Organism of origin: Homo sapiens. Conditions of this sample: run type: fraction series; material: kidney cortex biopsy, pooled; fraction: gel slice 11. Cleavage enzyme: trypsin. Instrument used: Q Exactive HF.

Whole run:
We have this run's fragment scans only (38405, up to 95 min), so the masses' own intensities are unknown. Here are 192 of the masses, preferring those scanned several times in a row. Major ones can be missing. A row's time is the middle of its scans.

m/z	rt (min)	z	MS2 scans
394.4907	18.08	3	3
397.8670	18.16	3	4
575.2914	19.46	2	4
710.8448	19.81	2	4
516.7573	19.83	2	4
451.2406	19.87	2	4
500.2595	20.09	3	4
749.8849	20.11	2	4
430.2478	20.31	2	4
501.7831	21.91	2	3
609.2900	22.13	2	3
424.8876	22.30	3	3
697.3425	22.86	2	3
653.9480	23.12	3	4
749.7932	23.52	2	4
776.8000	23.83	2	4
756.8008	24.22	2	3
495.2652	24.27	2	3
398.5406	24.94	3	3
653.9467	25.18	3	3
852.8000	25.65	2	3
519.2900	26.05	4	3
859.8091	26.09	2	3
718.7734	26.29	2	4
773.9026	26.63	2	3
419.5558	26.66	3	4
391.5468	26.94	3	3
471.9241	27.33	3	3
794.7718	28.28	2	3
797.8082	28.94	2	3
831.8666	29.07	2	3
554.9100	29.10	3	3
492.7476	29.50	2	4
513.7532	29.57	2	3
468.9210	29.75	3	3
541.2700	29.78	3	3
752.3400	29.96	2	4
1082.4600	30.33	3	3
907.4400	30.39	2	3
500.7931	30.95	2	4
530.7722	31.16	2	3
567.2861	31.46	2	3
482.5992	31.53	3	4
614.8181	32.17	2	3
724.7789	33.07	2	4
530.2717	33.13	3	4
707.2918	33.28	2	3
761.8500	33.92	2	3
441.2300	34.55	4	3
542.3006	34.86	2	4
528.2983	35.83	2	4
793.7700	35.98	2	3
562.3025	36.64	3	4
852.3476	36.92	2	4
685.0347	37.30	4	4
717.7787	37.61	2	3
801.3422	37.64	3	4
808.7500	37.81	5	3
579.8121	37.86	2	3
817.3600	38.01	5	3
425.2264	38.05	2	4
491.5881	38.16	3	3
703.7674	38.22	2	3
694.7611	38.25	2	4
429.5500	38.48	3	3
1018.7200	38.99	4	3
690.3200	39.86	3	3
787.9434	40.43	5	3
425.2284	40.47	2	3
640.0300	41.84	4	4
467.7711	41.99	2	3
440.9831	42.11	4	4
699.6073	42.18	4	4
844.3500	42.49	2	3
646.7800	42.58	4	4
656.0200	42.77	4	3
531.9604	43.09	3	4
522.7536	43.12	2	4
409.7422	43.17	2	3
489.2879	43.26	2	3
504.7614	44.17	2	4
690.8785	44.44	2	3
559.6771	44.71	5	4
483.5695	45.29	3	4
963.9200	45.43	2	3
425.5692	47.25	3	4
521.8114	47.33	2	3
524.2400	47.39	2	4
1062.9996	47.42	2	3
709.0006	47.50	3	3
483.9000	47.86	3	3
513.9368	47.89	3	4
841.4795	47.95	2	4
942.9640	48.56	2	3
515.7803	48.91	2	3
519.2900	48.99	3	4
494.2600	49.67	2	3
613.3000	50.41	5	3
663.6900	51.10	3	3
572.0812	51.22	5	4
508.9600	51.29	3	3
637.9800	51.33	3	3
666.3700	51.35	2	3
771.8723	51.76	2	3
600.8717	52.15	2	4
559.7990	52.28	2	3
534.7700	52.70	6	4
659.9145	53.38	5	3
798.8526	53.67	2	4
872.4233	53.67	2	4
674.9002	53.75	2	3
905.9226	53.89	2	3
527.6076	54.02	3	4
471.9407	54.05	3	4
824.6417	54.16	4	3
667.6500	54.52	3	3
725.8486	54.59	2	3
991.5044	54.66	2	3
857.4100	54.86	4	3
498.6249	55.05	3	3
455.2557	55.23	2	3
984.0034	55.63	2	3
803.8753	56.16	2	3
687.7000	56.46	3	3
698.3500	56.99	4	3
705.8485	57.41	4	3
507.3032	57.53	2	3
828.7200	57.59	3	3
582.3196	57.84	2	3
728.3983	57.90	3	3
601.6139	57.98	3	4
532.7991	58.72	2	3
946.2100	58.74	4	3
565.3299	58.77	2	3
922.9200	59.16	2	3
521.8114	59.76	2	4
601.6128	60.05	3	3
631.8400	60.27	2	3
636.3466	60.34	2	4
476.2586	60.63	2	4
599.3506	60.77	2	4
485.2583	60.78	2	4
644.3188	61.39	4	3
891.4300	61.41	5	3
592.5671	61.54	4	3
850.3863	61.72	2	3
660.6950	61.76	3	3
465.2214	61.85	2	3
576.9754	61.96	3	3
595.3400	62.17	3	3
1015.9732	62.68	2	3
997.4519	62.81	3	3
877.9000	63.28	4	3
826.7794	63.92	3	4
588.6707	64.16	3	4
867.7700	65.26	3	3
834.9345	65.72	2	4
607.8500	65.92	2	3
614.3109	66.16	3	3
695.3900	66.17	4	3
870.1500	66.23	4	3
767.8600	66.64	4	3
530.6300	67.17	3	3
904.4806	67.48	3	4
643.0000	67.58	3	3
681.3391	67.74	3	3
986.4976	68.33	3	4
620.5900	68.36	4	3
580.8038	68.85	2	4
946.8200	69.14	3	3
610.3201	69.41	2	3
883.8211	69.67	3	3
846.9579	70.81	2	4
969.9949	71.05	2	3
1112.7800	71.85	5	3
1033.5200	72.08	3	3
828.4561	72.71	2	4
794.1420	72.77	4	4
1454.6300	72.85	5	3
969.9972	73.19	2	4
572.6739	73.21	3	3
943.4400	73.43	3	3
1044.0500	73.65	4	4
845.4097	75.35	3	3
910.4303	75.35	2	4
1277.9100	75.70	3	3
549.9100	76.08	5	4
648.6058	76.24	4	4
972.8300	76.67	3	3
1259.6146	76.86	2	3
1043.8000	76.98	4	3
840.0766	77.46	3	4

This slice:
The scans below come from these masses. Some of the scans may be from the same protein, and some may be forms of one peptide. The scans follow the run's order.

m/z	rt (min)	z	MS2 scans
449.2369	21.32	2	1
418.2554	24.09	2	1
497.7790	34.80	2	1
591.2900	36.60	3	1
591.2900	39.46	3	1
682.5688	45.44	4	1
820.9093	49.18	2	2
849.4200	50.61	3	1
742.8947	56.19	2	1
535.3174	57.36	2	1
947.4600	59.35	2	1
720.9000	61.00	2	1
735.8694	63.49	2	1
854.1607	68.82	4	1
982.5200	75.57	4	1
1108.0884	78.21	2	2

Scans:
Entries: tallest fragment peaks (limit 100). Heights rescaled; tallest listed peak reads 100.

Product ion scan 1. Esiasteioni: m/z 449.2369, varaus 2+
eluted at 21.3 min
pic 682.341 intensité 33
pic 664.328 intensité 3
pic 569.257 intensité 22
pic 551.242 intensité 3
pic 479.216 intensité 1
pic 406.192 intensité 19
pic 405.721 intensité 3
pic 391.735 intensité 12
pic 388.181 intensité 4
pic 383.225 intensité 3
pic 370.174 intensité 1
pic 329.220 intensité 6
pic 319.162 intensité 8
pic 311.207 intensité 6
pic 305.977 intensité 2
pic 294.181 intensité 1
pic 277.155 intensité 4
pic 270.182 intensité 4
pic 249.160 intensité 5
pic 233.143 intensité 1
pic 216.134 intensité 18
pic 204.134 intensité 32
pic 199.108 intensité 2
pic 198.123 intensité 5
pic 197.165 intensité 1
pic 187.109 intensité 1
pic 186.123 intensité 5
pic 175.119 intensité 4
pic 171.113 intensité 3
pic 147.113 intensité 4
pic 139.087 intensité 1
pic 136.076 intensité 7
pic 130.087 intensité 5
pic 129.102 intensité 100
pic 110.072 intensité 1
Candidate peptides: {"SKLYSDGK": "99%"}
Fragment assignments:
y1 147.113
y2 204.134
y3 319.162
y4 406.192
y5 569.257
y6 682.341
y7^2 405.721
b2 216.134
b3 329.220
y1-H2O 129.102
y1-NH3 130.087
y2-H2O 186.123
y2-NH3 187.109
y4-H2O 388.181
y5-H2O 551.242
y6-H2O 664.328
b2-H2O 198.123
b2-NH3 199.108
b3-H2O 311.207
internal LY-CO 249.160
internal LY 277.155
internal LYSD 479.216
Imm-Y 136.076

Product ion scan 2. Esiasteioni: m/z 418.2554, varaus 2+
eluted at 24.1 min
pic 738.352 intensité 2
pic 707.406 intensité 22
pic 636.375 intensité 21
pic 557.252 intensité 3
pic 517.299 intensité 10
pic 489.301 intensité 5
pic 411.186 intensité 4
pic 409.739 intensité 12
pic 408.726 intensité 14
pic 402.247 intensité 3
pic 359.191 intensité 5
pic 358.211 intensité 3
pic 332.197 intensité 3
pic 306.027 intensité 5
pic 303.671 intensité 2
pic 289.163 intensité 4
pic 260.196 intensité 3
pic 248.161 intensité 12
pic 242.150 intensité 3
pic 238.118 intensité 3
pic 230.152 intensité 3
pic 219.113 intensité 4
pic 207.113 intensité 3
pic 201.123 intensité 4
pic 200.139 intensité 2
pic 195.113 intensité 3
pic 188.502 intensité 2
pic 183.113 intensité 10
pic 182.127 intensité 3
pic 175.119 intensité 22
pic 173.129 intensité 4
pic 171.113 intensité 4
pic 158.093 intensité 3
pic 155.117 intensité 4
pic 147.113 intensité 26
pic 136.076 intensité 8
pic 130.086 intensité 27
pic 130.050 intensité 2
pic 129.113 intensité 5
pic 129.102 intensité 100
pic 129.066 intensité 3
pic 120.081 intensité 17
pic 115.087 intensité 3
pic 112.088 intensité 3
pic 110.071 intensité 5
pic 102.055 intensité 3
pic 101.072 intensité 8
Candidate peptides: {"KAFLQTK": "99%"}
Fragment assignments:
y1 147.113
y2 248.161
y4 489.301
y5 636.375
y6 707.406
b2 200.139
y1-H2O 129.102
y1-NH3 130.086
y2-H2O 230.152
y3-H2O 358.211
y3-NH3 359.191
b2-H2O 182.127
b2-NH3 183.113
precursor-NH3^2 409.739
internal AF 219.113
internal LQ 242.150
internal AFL 332.197
Imm-Q 101.072
Imm-F 120.081

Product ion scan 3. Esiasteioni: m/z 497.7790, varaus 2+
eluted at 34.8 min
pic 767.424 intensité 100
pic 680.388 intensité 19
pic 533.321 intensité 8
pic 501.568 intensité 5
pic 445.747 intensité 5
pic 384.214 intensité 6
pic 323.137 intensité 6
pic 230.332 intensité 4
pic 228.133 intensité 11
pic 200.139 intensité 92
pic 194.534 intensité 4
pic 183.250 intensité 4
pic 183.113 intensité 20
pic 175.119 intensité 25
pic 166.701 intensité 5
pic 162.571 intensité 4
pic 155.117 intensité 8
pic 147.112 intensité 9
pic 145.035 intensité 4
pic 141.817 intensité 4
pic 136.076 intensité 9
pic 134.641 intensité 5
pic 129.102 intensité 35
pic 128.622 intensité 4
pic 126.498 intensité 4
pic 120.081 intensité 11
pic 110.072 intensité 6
Candidate peptides: {"NISFMVKR": "95%"}
Fragment assignments:
y1 175.119
y4 533.321
y5 680.388
y6 767.424
y6^2 384.214
b2 228.133
a2 200.139
Imm-F 120.081

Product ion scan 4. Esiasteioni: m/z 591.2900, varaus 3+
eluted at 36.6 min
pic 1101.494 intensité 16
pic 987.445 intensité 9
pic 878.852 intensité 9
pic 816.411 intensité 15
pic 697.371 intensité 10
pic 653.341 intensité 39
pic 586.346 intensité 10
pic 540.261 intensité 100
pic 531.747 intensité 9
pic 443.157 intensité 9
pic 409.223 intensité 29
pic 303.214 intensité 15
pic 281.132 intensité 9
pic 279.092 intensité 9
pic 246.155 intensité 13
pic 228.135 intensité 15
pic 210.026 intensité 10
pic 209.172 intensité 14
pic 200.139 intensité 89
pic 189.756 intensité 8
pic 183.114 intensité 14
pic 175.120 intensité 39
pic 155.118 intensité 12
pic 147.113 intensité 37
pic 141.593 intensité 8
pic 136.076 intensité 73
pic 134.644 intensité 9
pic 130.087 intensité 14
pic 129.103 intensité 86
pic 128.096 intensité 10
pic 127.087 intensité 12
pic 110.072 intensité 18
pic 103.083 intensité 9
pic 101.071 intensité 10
Candidate peptides: {"NLGQKENGNYIMYAR as its M+1 isotope": "60%", "NLGQKEN[Deamidated]GNYIMYAR": "30%", "NLGQKENGN[Deamidated]YIMYAR": "5%"}
A deamidated peptide is hard to tell from a heavier isotope of the unmodified one.
Fragment assignments, taking the likeliest candidate:
y1 175.120
y2 246.155
y3 409.223
y4 540.261
y5 653.341
y6 816.411
y9 1101.494
b2 228.135
a2 200.139
Imm-Q 101.071
Imm-Y 136.076

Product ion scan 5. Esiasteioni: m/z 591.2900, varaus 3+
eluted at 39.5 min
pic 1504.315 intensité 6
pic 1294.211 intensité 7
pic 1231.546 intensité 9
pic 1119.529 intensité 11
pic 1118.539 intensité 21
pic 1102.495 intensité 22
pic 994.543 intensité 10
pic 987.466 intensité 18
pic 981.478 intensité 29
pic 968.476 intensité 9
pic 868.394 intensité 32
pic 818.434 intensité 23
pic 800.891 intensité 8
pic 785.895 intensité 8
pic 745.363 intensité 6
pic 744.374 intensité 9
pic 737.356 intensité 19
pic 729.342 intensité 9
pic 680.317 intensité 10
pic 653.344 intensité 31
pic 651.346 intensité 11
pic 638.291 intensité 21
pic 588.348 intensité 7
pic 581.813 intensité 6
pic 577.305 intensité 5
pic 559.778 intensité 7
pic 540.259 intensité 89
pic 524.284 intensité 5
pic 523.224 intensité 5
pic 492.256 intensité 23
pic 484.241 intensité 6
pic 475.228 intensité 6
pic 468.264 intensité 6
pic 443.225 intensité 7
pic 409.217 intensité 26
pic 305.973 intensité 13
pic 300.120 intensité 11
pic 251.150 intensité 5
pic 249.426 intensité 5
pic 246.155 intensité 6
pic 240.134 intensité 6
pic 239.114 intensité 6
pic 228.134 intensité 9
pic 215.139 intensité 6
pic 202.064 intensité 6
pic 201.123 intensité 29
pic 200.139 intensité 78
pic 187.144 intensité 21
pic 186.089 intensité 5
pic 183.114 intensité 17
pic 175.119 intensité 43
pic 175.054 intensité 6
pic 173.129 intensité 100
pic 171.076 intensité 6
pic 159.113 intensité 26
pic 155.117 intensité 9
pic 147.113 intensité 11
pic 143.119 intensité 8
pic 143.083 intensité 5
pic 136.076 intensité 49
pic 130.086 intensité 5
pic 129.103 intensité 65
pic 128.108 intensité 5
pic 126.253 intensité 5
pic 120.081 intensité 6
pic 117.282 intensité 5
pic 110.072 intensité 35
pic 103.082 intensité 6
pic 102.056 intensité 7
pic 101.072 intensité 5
Candidate peptides: {"NLGQKEN[Deamidated]GNYIMYAR": "98%"}
Fragment assignments:
y1 175.119
y2 246.155
y3 409.217
y4 540.259
y5 653.344
y8 987.466
y9 1102.495
y10 1231.546
y11^2 680.317
b2 228.134
y4-NH3 523.224
b5-NH3 524.284
a2 200.139
internal GQKE 443.225
Imm-Q 101.072
Imm-E 102.056
Imm-Y 136.076

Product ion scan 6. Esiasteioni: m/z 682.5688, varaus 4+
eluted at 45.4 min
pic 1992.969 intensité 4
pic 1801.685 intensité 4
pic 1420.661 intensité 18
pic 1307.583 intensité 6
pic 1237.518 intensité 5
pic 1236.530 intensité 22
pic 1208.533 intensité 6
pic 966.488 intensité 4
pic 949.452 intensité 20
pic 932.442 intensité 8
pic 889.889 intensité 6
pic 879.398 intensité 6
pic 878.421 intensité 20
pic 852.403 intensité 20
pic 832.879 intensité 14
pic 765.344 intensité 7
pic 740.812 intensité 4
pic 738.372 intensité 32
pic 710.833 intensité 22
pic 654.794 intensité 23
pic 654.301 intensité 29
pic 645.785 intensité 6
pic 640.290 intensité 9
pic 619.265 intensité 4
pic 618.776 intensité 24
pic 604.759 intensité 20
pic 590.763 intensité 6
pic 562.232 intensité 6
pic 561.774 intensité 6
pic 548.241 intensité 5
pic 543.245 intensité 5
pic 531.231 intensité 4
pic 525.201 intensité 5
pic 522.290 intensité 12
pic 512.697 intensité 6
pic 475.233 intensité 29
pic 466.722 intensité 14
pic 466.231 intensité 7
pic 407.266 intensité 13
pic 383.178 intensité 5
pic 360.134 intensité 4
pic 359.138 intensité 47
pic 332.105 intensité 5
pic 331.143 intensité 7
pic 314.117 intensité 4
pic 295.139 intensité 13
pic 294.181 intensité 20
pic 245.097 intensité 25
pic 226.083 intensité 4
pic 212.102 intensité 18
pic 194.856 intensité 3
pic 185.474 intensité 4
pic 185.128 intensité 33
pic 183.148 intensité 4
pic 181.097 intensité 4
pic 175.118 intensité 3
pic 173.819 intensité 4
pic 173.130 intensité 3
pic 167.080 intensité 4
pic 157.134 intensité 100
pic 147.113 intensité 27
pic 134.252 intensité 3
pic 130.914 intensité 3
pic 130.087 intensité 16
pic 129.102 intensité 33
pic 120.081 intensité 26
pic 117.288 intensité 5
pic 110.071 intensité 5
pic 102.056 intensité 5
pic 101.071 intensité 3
Candidate peptides: {"ALENDPDC[Carbamidomethyl]RHVIPM[Oxidation]NPNTDDLFK": "99%"}
Fragment assignments:
y1 147.113
y2 294.181
y3 407.266
y4 522.290
y6 738.372
y7 852.403
y8 949.452
y8^2 475.233
b2 185.128
b5 543.245
b6 640.290
b10 1208.533
b10^2 604.759
b11 1307.583
b11^2 654.301
b12 1420.661
b12^2 710.833
b14^2 832.879
b15^2 889.889
y1-H2O 129.102
y1-NH3 130.087
y8-NH3 932.442
y8-H2O^2 466.231
y8-NH3^2 466.722
b11-NH3^2 645.785
a2 157.134
internal NP 212.102
internal PM[Oxidation] 245.097
internal PM[Oxidation]N 359.138
internal PDC[Carbamidomethyl]RHV 765.344
Imm-E 102.056
Imm-H 110.071
Imm-F 120.081

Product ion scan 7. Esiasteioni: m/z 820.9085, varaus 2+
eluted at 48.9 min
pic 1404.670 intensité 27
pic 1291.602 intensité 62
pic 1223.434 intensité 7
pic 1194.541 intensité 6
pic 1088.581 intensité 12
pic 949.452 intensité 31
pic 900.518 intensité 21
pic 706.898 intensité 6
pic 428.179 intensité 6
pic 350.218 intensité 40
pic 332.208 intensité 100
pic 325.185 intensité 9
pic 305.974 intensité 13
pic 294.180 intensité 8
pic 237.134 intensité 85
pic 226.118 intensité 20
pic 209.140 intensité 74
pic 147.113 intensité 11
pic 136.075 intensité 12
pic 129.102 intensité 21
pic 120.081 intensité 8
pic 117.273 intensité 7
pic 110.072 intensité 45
Against scan 6, the neutral mass is about 1086.44 Da lighter. Recurring here: that scan's y1, y2 and y8.
Candidate peptides: {"HVIPMNPNTDDLFK": "90%"}
Fragment assignments:
y1 147.113
y2 294.180
y8 949.452
y10 1194.541
y11 1291.602
y12 1404.670
b2 237.134
b3 350.218
y1-H2O 129.102
b3-H2O 332.208
a2 209.140
internal PNTD 428.179
Imm-H 110.072
Imm-F 120.081

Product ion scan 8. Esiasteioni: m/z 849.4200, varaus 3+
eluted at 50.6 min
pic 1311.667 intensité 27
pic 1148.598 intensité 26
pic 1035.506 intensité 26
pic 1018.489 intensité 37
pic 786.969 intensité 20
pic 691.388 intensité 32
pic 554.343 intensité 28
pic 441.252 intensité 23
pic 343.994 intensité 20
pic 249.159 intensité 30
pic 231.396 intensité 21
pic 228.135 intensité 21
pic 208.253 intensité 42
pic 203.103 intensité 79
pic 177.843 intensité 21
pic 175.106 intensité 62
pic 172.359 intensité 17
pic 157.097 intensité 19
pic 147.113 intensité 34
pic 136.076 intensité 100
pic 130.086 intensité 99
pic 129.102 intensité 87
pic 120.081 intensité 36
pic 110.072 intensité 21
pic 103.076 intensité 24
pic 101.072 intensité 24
Candidate peptides: {"TTSAEKNTC[Carbamidomethyl]QLYIQTDHLFFK as its M+1 isotope": "80%", "TTSAEKN[Deamidated]TC[Carbamidomethyl]QLYIQTDHLFFK": "5%"}
A deamidated peptide is hard to tell from a heavier isotope of the unmodified one.
Fragment assignments, taking the likeliest candidate:
y1 147.113
y3 441.252
y4 554.343
y5 691.388
y8 1035.506
y9 1148.598
y10 1311.667
b2 203.103
y1-H2O 129.102
y1-NH3 130.086
y8-NH3 1018.489
a2 175.106
Imm-Q 101.072
Imm-H 110.072
Imm-F 120.081
Imm-Y 136.076

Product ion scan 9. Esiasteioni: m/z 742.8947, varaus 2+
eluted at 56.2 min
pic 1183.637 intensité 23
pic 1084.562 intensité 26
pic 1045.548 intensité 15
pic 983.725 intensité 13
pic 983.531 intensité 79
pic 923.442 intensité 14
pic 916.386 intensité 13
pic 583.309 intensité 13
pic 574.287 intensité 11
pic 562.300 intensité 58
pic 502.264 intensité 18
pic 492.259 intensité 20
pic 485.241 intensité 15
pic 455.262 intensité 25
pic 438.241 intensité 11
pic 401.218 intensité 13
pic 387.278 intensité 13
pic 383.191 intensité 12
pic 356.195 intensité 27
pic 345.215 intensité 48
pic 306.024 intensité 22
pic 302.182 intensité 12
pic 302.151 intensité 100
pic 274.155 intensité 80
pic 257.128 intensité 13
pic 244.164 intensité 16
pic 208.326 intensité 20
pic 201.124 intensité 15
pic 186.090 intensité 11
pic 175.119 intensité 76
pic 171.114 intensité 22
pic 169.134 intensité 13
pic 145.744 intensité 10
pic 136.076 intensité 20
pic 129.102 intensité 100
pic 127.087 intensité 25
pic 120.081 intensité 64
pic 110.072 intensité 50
Candidate peptides: {"[Delta:H(2)C(2)]-QFVTPADVVSGNPK": "35%"}
Fragment assignments:
y2 244.164
y10^2 492.259
y11 1084.562
y12 1183.637
b2 302.151
b3 401.218
b4 502.264
b9 983.531
y1-H2O 129.102
y6-H2O 583.309
b4-NH3 485.241
a1 127.087
a2 274.155
internal VT 201.124
internal PADV 383.191
Imm-F 120.081

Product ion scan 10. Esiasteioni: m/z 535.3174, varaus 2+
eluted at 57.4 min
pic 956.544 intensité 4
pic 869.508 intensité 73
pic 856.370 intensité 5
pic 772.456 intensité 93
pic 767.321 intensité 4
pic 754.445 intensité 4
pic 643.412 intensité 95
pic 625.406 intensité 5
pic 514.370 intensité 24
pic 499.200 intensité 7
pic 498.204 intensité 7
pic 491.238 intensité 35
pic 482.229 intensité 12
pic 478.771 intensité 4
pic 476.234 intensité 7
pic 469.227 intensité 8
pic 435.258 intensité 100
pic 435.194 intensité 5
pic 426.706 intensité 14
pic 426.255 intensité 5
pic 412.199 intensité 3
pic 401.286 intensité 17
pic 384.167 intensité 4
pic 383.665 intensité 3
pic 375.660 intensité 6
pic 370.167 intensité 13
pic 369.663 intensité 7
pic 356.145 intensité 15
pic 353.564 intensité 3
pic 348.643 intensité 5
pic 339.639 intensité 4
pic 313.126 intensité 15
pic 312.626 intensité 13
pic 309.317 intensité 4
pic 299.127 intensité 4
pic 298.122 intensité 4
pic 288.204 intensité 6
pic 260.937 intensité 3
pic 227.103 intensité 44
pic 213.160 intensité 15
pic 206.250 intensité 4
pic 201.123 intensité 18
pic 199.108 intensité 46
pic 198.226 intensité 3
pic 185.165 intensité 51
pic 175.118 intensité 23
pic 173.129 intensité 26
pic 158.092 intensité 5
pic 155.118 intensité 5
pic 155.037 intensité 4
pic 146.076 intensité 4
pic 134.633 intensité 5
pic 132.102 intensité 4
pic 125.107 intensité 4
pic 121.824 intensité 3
Candidate peptides: {"LSPEELLLR": "99%"}
Fragment assignments:
y1 175.118
y2 288.204
y3 401.286
y4 514.370
y5 643.412
y6 772.456
y7 869.508
y7^2 435.258
y8 956.544
y8^2 478.771
b2 201.123
y1-NH3 158.092
y5-H2O 625.406
y6-H2O 754.445
y7-H2O^2 426.255
a2 173.129
internal PE-CO 199.108
internal PE 227.103
internal PEE 356.145
internal PEEL 469.227

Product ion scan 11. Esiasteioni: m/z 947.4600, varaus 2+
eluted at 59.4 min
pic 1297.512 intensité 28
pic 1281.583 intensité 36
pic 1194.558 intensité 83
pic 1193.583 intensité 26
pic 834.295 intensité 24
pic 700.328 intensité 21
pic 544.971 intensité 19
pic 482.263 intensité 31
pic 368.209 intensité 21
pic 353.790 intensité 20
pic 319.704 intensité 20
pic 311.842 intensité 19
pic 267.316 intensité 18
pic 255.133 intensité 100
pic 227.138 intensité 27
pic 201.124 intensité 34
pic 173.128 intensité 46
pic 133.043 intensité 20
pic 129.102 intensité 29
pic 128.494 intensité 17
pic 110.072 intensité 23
Candidate peptides: {"[Delta:H(2)C(2)]-IDINMSGFNETDDLKR": "40%"}
Fragment assignments:
y10 1194.558
y11 1281.583
b2 255.133
b3 368.209
b4 482.263
b6 700.328
a2 227.138

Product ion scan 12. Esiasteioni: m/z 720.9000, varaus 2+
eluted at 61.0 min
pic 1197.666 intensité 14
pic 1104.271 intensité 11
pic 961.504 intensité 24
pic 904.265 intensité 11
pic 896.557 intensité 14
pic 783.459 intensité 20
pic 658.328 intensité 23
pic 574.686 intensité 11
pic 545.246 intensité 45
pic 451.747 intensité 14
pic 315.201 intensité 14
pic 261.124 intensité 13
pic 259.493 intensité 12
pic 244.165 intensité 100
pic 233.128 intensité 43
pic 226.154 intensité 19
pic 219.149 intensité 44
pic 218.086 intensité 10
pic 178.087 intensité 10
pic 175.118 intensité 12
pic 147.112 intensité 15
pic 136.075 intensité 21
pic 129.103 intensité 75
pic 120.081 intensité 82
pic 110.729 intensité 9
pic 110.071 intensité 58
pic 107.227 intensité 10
Candidate peptides: {"[Delta:H(2)C(2)]-AYFHLLNQIAPK": "85%"}
Fragment assignments:
y1 147.112
y2 244.165
y3 315.201
y7 783.459
y8 896.557
b2 261.124
b4 545.246
b5 658.328
y1-H2O 129.103
y2-H2O 226.154
a2 233.128
Imm-H 110.071
Imm-F 120.081
Imm-Y 136.075

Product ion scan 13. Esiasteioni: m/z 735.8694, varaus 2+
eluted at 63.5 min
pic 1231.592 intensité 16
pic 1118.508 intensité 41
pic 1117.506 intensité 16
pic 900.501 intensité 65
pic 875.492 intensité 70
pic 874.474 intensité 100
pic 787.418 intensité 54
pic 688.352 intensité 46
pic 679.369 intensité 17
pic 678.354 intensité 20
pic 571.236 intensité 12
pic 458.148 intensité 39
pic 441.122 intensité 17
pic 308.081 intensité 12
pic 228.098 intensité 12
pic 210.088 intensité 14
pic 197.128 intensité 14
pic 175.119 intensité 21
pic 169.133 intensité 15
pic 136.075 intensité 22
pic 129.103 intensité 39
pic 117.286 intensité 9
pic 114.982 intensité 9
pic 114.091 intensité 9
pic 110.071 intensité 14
Candidate peptides: {"[Acetyl]-ANDDIIVNWVNR": "85%"}
Fragment assignments:
y1 175.119
y5 688.352
y6 787.418
y7 900.501
b2 228.098
b4 458.148
b5 571.236
b2-H2O 210.088
b4-NH3 441.122

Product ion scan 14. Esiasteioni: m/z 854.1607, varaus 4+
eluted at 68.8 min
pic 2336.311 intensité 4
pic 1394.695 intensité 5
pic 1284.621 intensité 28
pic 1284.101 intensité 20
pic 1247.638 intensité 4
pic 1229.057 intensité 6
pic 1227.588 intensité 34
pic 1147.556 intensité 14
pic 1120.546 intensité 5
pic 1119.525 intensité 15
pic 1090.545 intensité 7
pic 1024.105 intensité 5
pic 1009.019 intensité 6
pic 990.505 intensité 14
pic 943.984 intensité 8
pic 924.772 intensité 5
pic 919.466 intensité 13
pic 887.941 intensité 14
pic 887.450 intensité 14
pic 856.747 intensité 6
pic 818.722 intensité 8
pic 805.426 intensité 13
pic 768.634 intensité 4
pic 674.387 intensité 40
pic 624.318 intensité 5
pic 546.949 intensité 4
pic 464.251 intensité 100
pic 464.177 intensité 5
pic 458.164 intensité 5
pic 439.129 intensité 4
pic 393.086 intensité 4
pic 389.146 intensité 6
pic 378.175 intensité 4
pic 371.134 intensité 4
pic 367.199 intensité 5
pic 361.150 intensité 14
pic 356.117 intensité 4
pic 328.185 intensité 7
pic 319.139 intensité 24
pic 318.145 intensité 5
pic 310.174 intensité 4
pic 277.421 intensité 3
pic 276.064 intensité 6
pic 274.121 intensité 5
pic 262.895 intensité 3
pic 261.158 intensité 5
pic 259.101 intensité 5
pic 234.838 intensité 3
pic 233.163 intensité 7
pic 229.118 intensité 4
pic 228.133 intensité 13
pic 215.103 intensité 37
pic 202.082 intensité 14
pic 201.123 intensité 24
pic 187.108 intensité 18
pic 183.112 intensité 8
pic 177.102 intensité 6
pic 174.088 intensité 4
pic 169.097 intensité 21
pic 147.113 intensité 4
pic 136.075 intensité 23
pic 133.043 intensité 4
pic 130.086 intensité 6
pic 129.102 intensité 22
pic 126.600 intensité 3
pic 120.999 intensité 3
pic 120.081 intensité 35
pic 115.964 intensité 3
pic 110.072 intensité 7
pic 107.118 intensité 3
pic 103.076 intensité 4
Candidate peptides: {"VDLNSNGFIC[Carbamidomethyl]DYELHELFKEANMPLPGYK": "99%"}
Fragment assignments:
y1 147.113
y2 310.174
y3 367.199
y4 464.251
y6 674.387
y7 805.426
y8 919.466
y9 990.505
y11 1247.638
y11^2 624.318
y12 1394.695
y15^2 887.450
y16^2 943.984
y19^2 1147.556
y20^2 1227.588
y20^3 818.722
y21^2 1284.101
b2 215.103
b3 328.185
y1-H2O 129.102
y1-NH3 130.086
a2 187.108
internal NS-CO 174.088
internal DL-CO 201.123
internal NS 202.082
internal LN 228.133
internal DL 229.118
internal FI-CO 233.163
internal SNG 259.101
internal FI 261.158
internal IC[Carbamidomethyl] 274.121
internal C[Carbamidomethyl]D 276.064
internal PGY 318.145
internal NGF 319.139
internal IC[Carbamidomethyl]D 389.146
internal C[Carbamidomethyl]DY 439.129
Imm-H 110.072
Imm-F 120.081
Imm-C(cam) 133.043
Imm-Y 136.075

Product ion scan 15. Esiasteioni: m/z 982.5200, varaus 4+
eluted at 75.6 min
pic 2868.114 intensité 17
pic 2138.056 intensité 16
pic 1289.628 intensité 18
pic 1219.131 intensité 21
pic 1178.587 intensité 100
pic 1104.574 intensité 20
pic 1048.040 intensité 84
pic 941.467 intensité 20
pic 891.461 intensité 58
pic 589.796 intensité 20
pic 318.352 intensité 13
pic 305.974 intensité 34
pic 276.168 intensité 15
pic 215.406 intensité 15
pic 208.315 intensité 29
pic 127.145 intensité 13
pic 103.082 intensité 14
Candidate peptides: {"STSIQSFKDKTISSSLAVVDLIDAIQPGC[Carbamidomethyl]INYDLVK as its M+1 isotope": "60%"}
Fragment assignments:
y10 1178.587
y10^2 589.796
b17^2 891.461
b20^2 1048.040
b21^2 1104.574
y11-NH3 1289.628
internal FK 276.168

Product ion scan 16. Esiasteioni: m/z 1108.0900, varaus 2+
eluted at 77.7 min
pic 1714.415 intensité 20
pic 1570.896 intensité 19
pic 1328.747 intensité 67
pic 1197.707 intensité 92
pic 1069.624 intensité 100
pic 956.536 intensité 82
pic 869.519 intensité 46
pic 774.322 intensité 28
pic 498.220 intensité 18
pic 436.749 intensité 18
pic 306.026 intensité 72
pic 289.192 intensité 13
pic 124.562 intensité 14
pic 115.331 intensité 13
Candidate peptides: {"DGETLEELMKLSPEELLLR": "90%"}
Fragment assignments:
y7 869.519
y8 956.536
y9 1069.624
y10 1197.707
y11 1328.747
y13 1570.896
b7 774.322
b5-H2O 498.220

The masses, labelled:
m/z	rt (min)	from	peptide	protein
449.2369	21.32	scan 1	SKLYSDGK	ADAM10
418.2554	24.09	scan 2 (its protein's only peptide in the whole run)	KAFLQTK	ZBTB7B (rests on one peptide)
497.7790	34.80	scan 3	NISFMVKR	ADAM10
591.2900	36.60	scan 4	NLGQKENGNYIMYAR as its M+1 isotope (uncertain)	ADAM10
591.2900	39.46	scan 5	NLGQKEN[Deamidated]GNYIMYAR	ADAM10
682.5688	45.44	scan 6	ALENDPDC[Carbamidomethyl]RHVIPM[Oxidation]NPNTDDLFK	PLS3
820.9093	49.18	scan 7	HVIPMNPNTDDLFK	PLS3
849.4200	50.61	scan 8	TTSAEKNTC[Carbamidomethyl]QLYIQTDHLFFK as its M+1 isotope (uncertain)	ADAM10
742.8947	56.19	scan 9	[Delta:H(2)C(2)]-QFVTPADVVSGNPK (only a guess)	PLS3 (or a close relative), if the peptide is right
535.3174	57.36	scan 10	LSPEELLLR	PLS3 (or a close relative)
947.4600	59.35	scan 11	[Delta:H(2)C(2)]-IDINMSGFNETDDLKR (only a guess)	PLS3, if the peptide is right
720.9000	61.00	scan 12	[Delta:H(2)C(2)]-AYFHLLNQIAPK	PLS3 (or a close relative)
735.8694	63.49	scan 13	[Acetyl]-ANDDIIVNWVNR	PLS3
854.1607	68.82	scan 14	VDLNSNGFIC[Carbamidomethyl]DYELHELFKEANMPLPGYK	PLS3
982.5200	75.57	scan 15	STSIQSFKDKTISSSLAVVDLIDAIQPGC[Carbamidomethyl]INYDLVK as its M+1 isotope (uncertain)	PLS3, if the peptide is right
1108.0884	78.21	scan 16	DGETLEELMKLSPEELLLR	PLS3

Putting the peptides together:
- Scans 1, 3, 4, 5 and 8: 4 peptides of Disintegrin and metalloproteinase domain-containing protein 10 (ADAM10, O14672). These scans cover residues 214-234, 267-274, 347-354 and 406-420 of its 748 residues.
- Scans 6, 7, 10, 12, 13, 14 and 16: 7 peptides of Plastin-3 (PLS3, P13797). These scans cover residues 24-52, 136-158, 257-275, 301-312 and 519-530 of its 630 residues. 2 of the peptides could also come from a close relative. Scans 9, 11 and 15 may belong here too.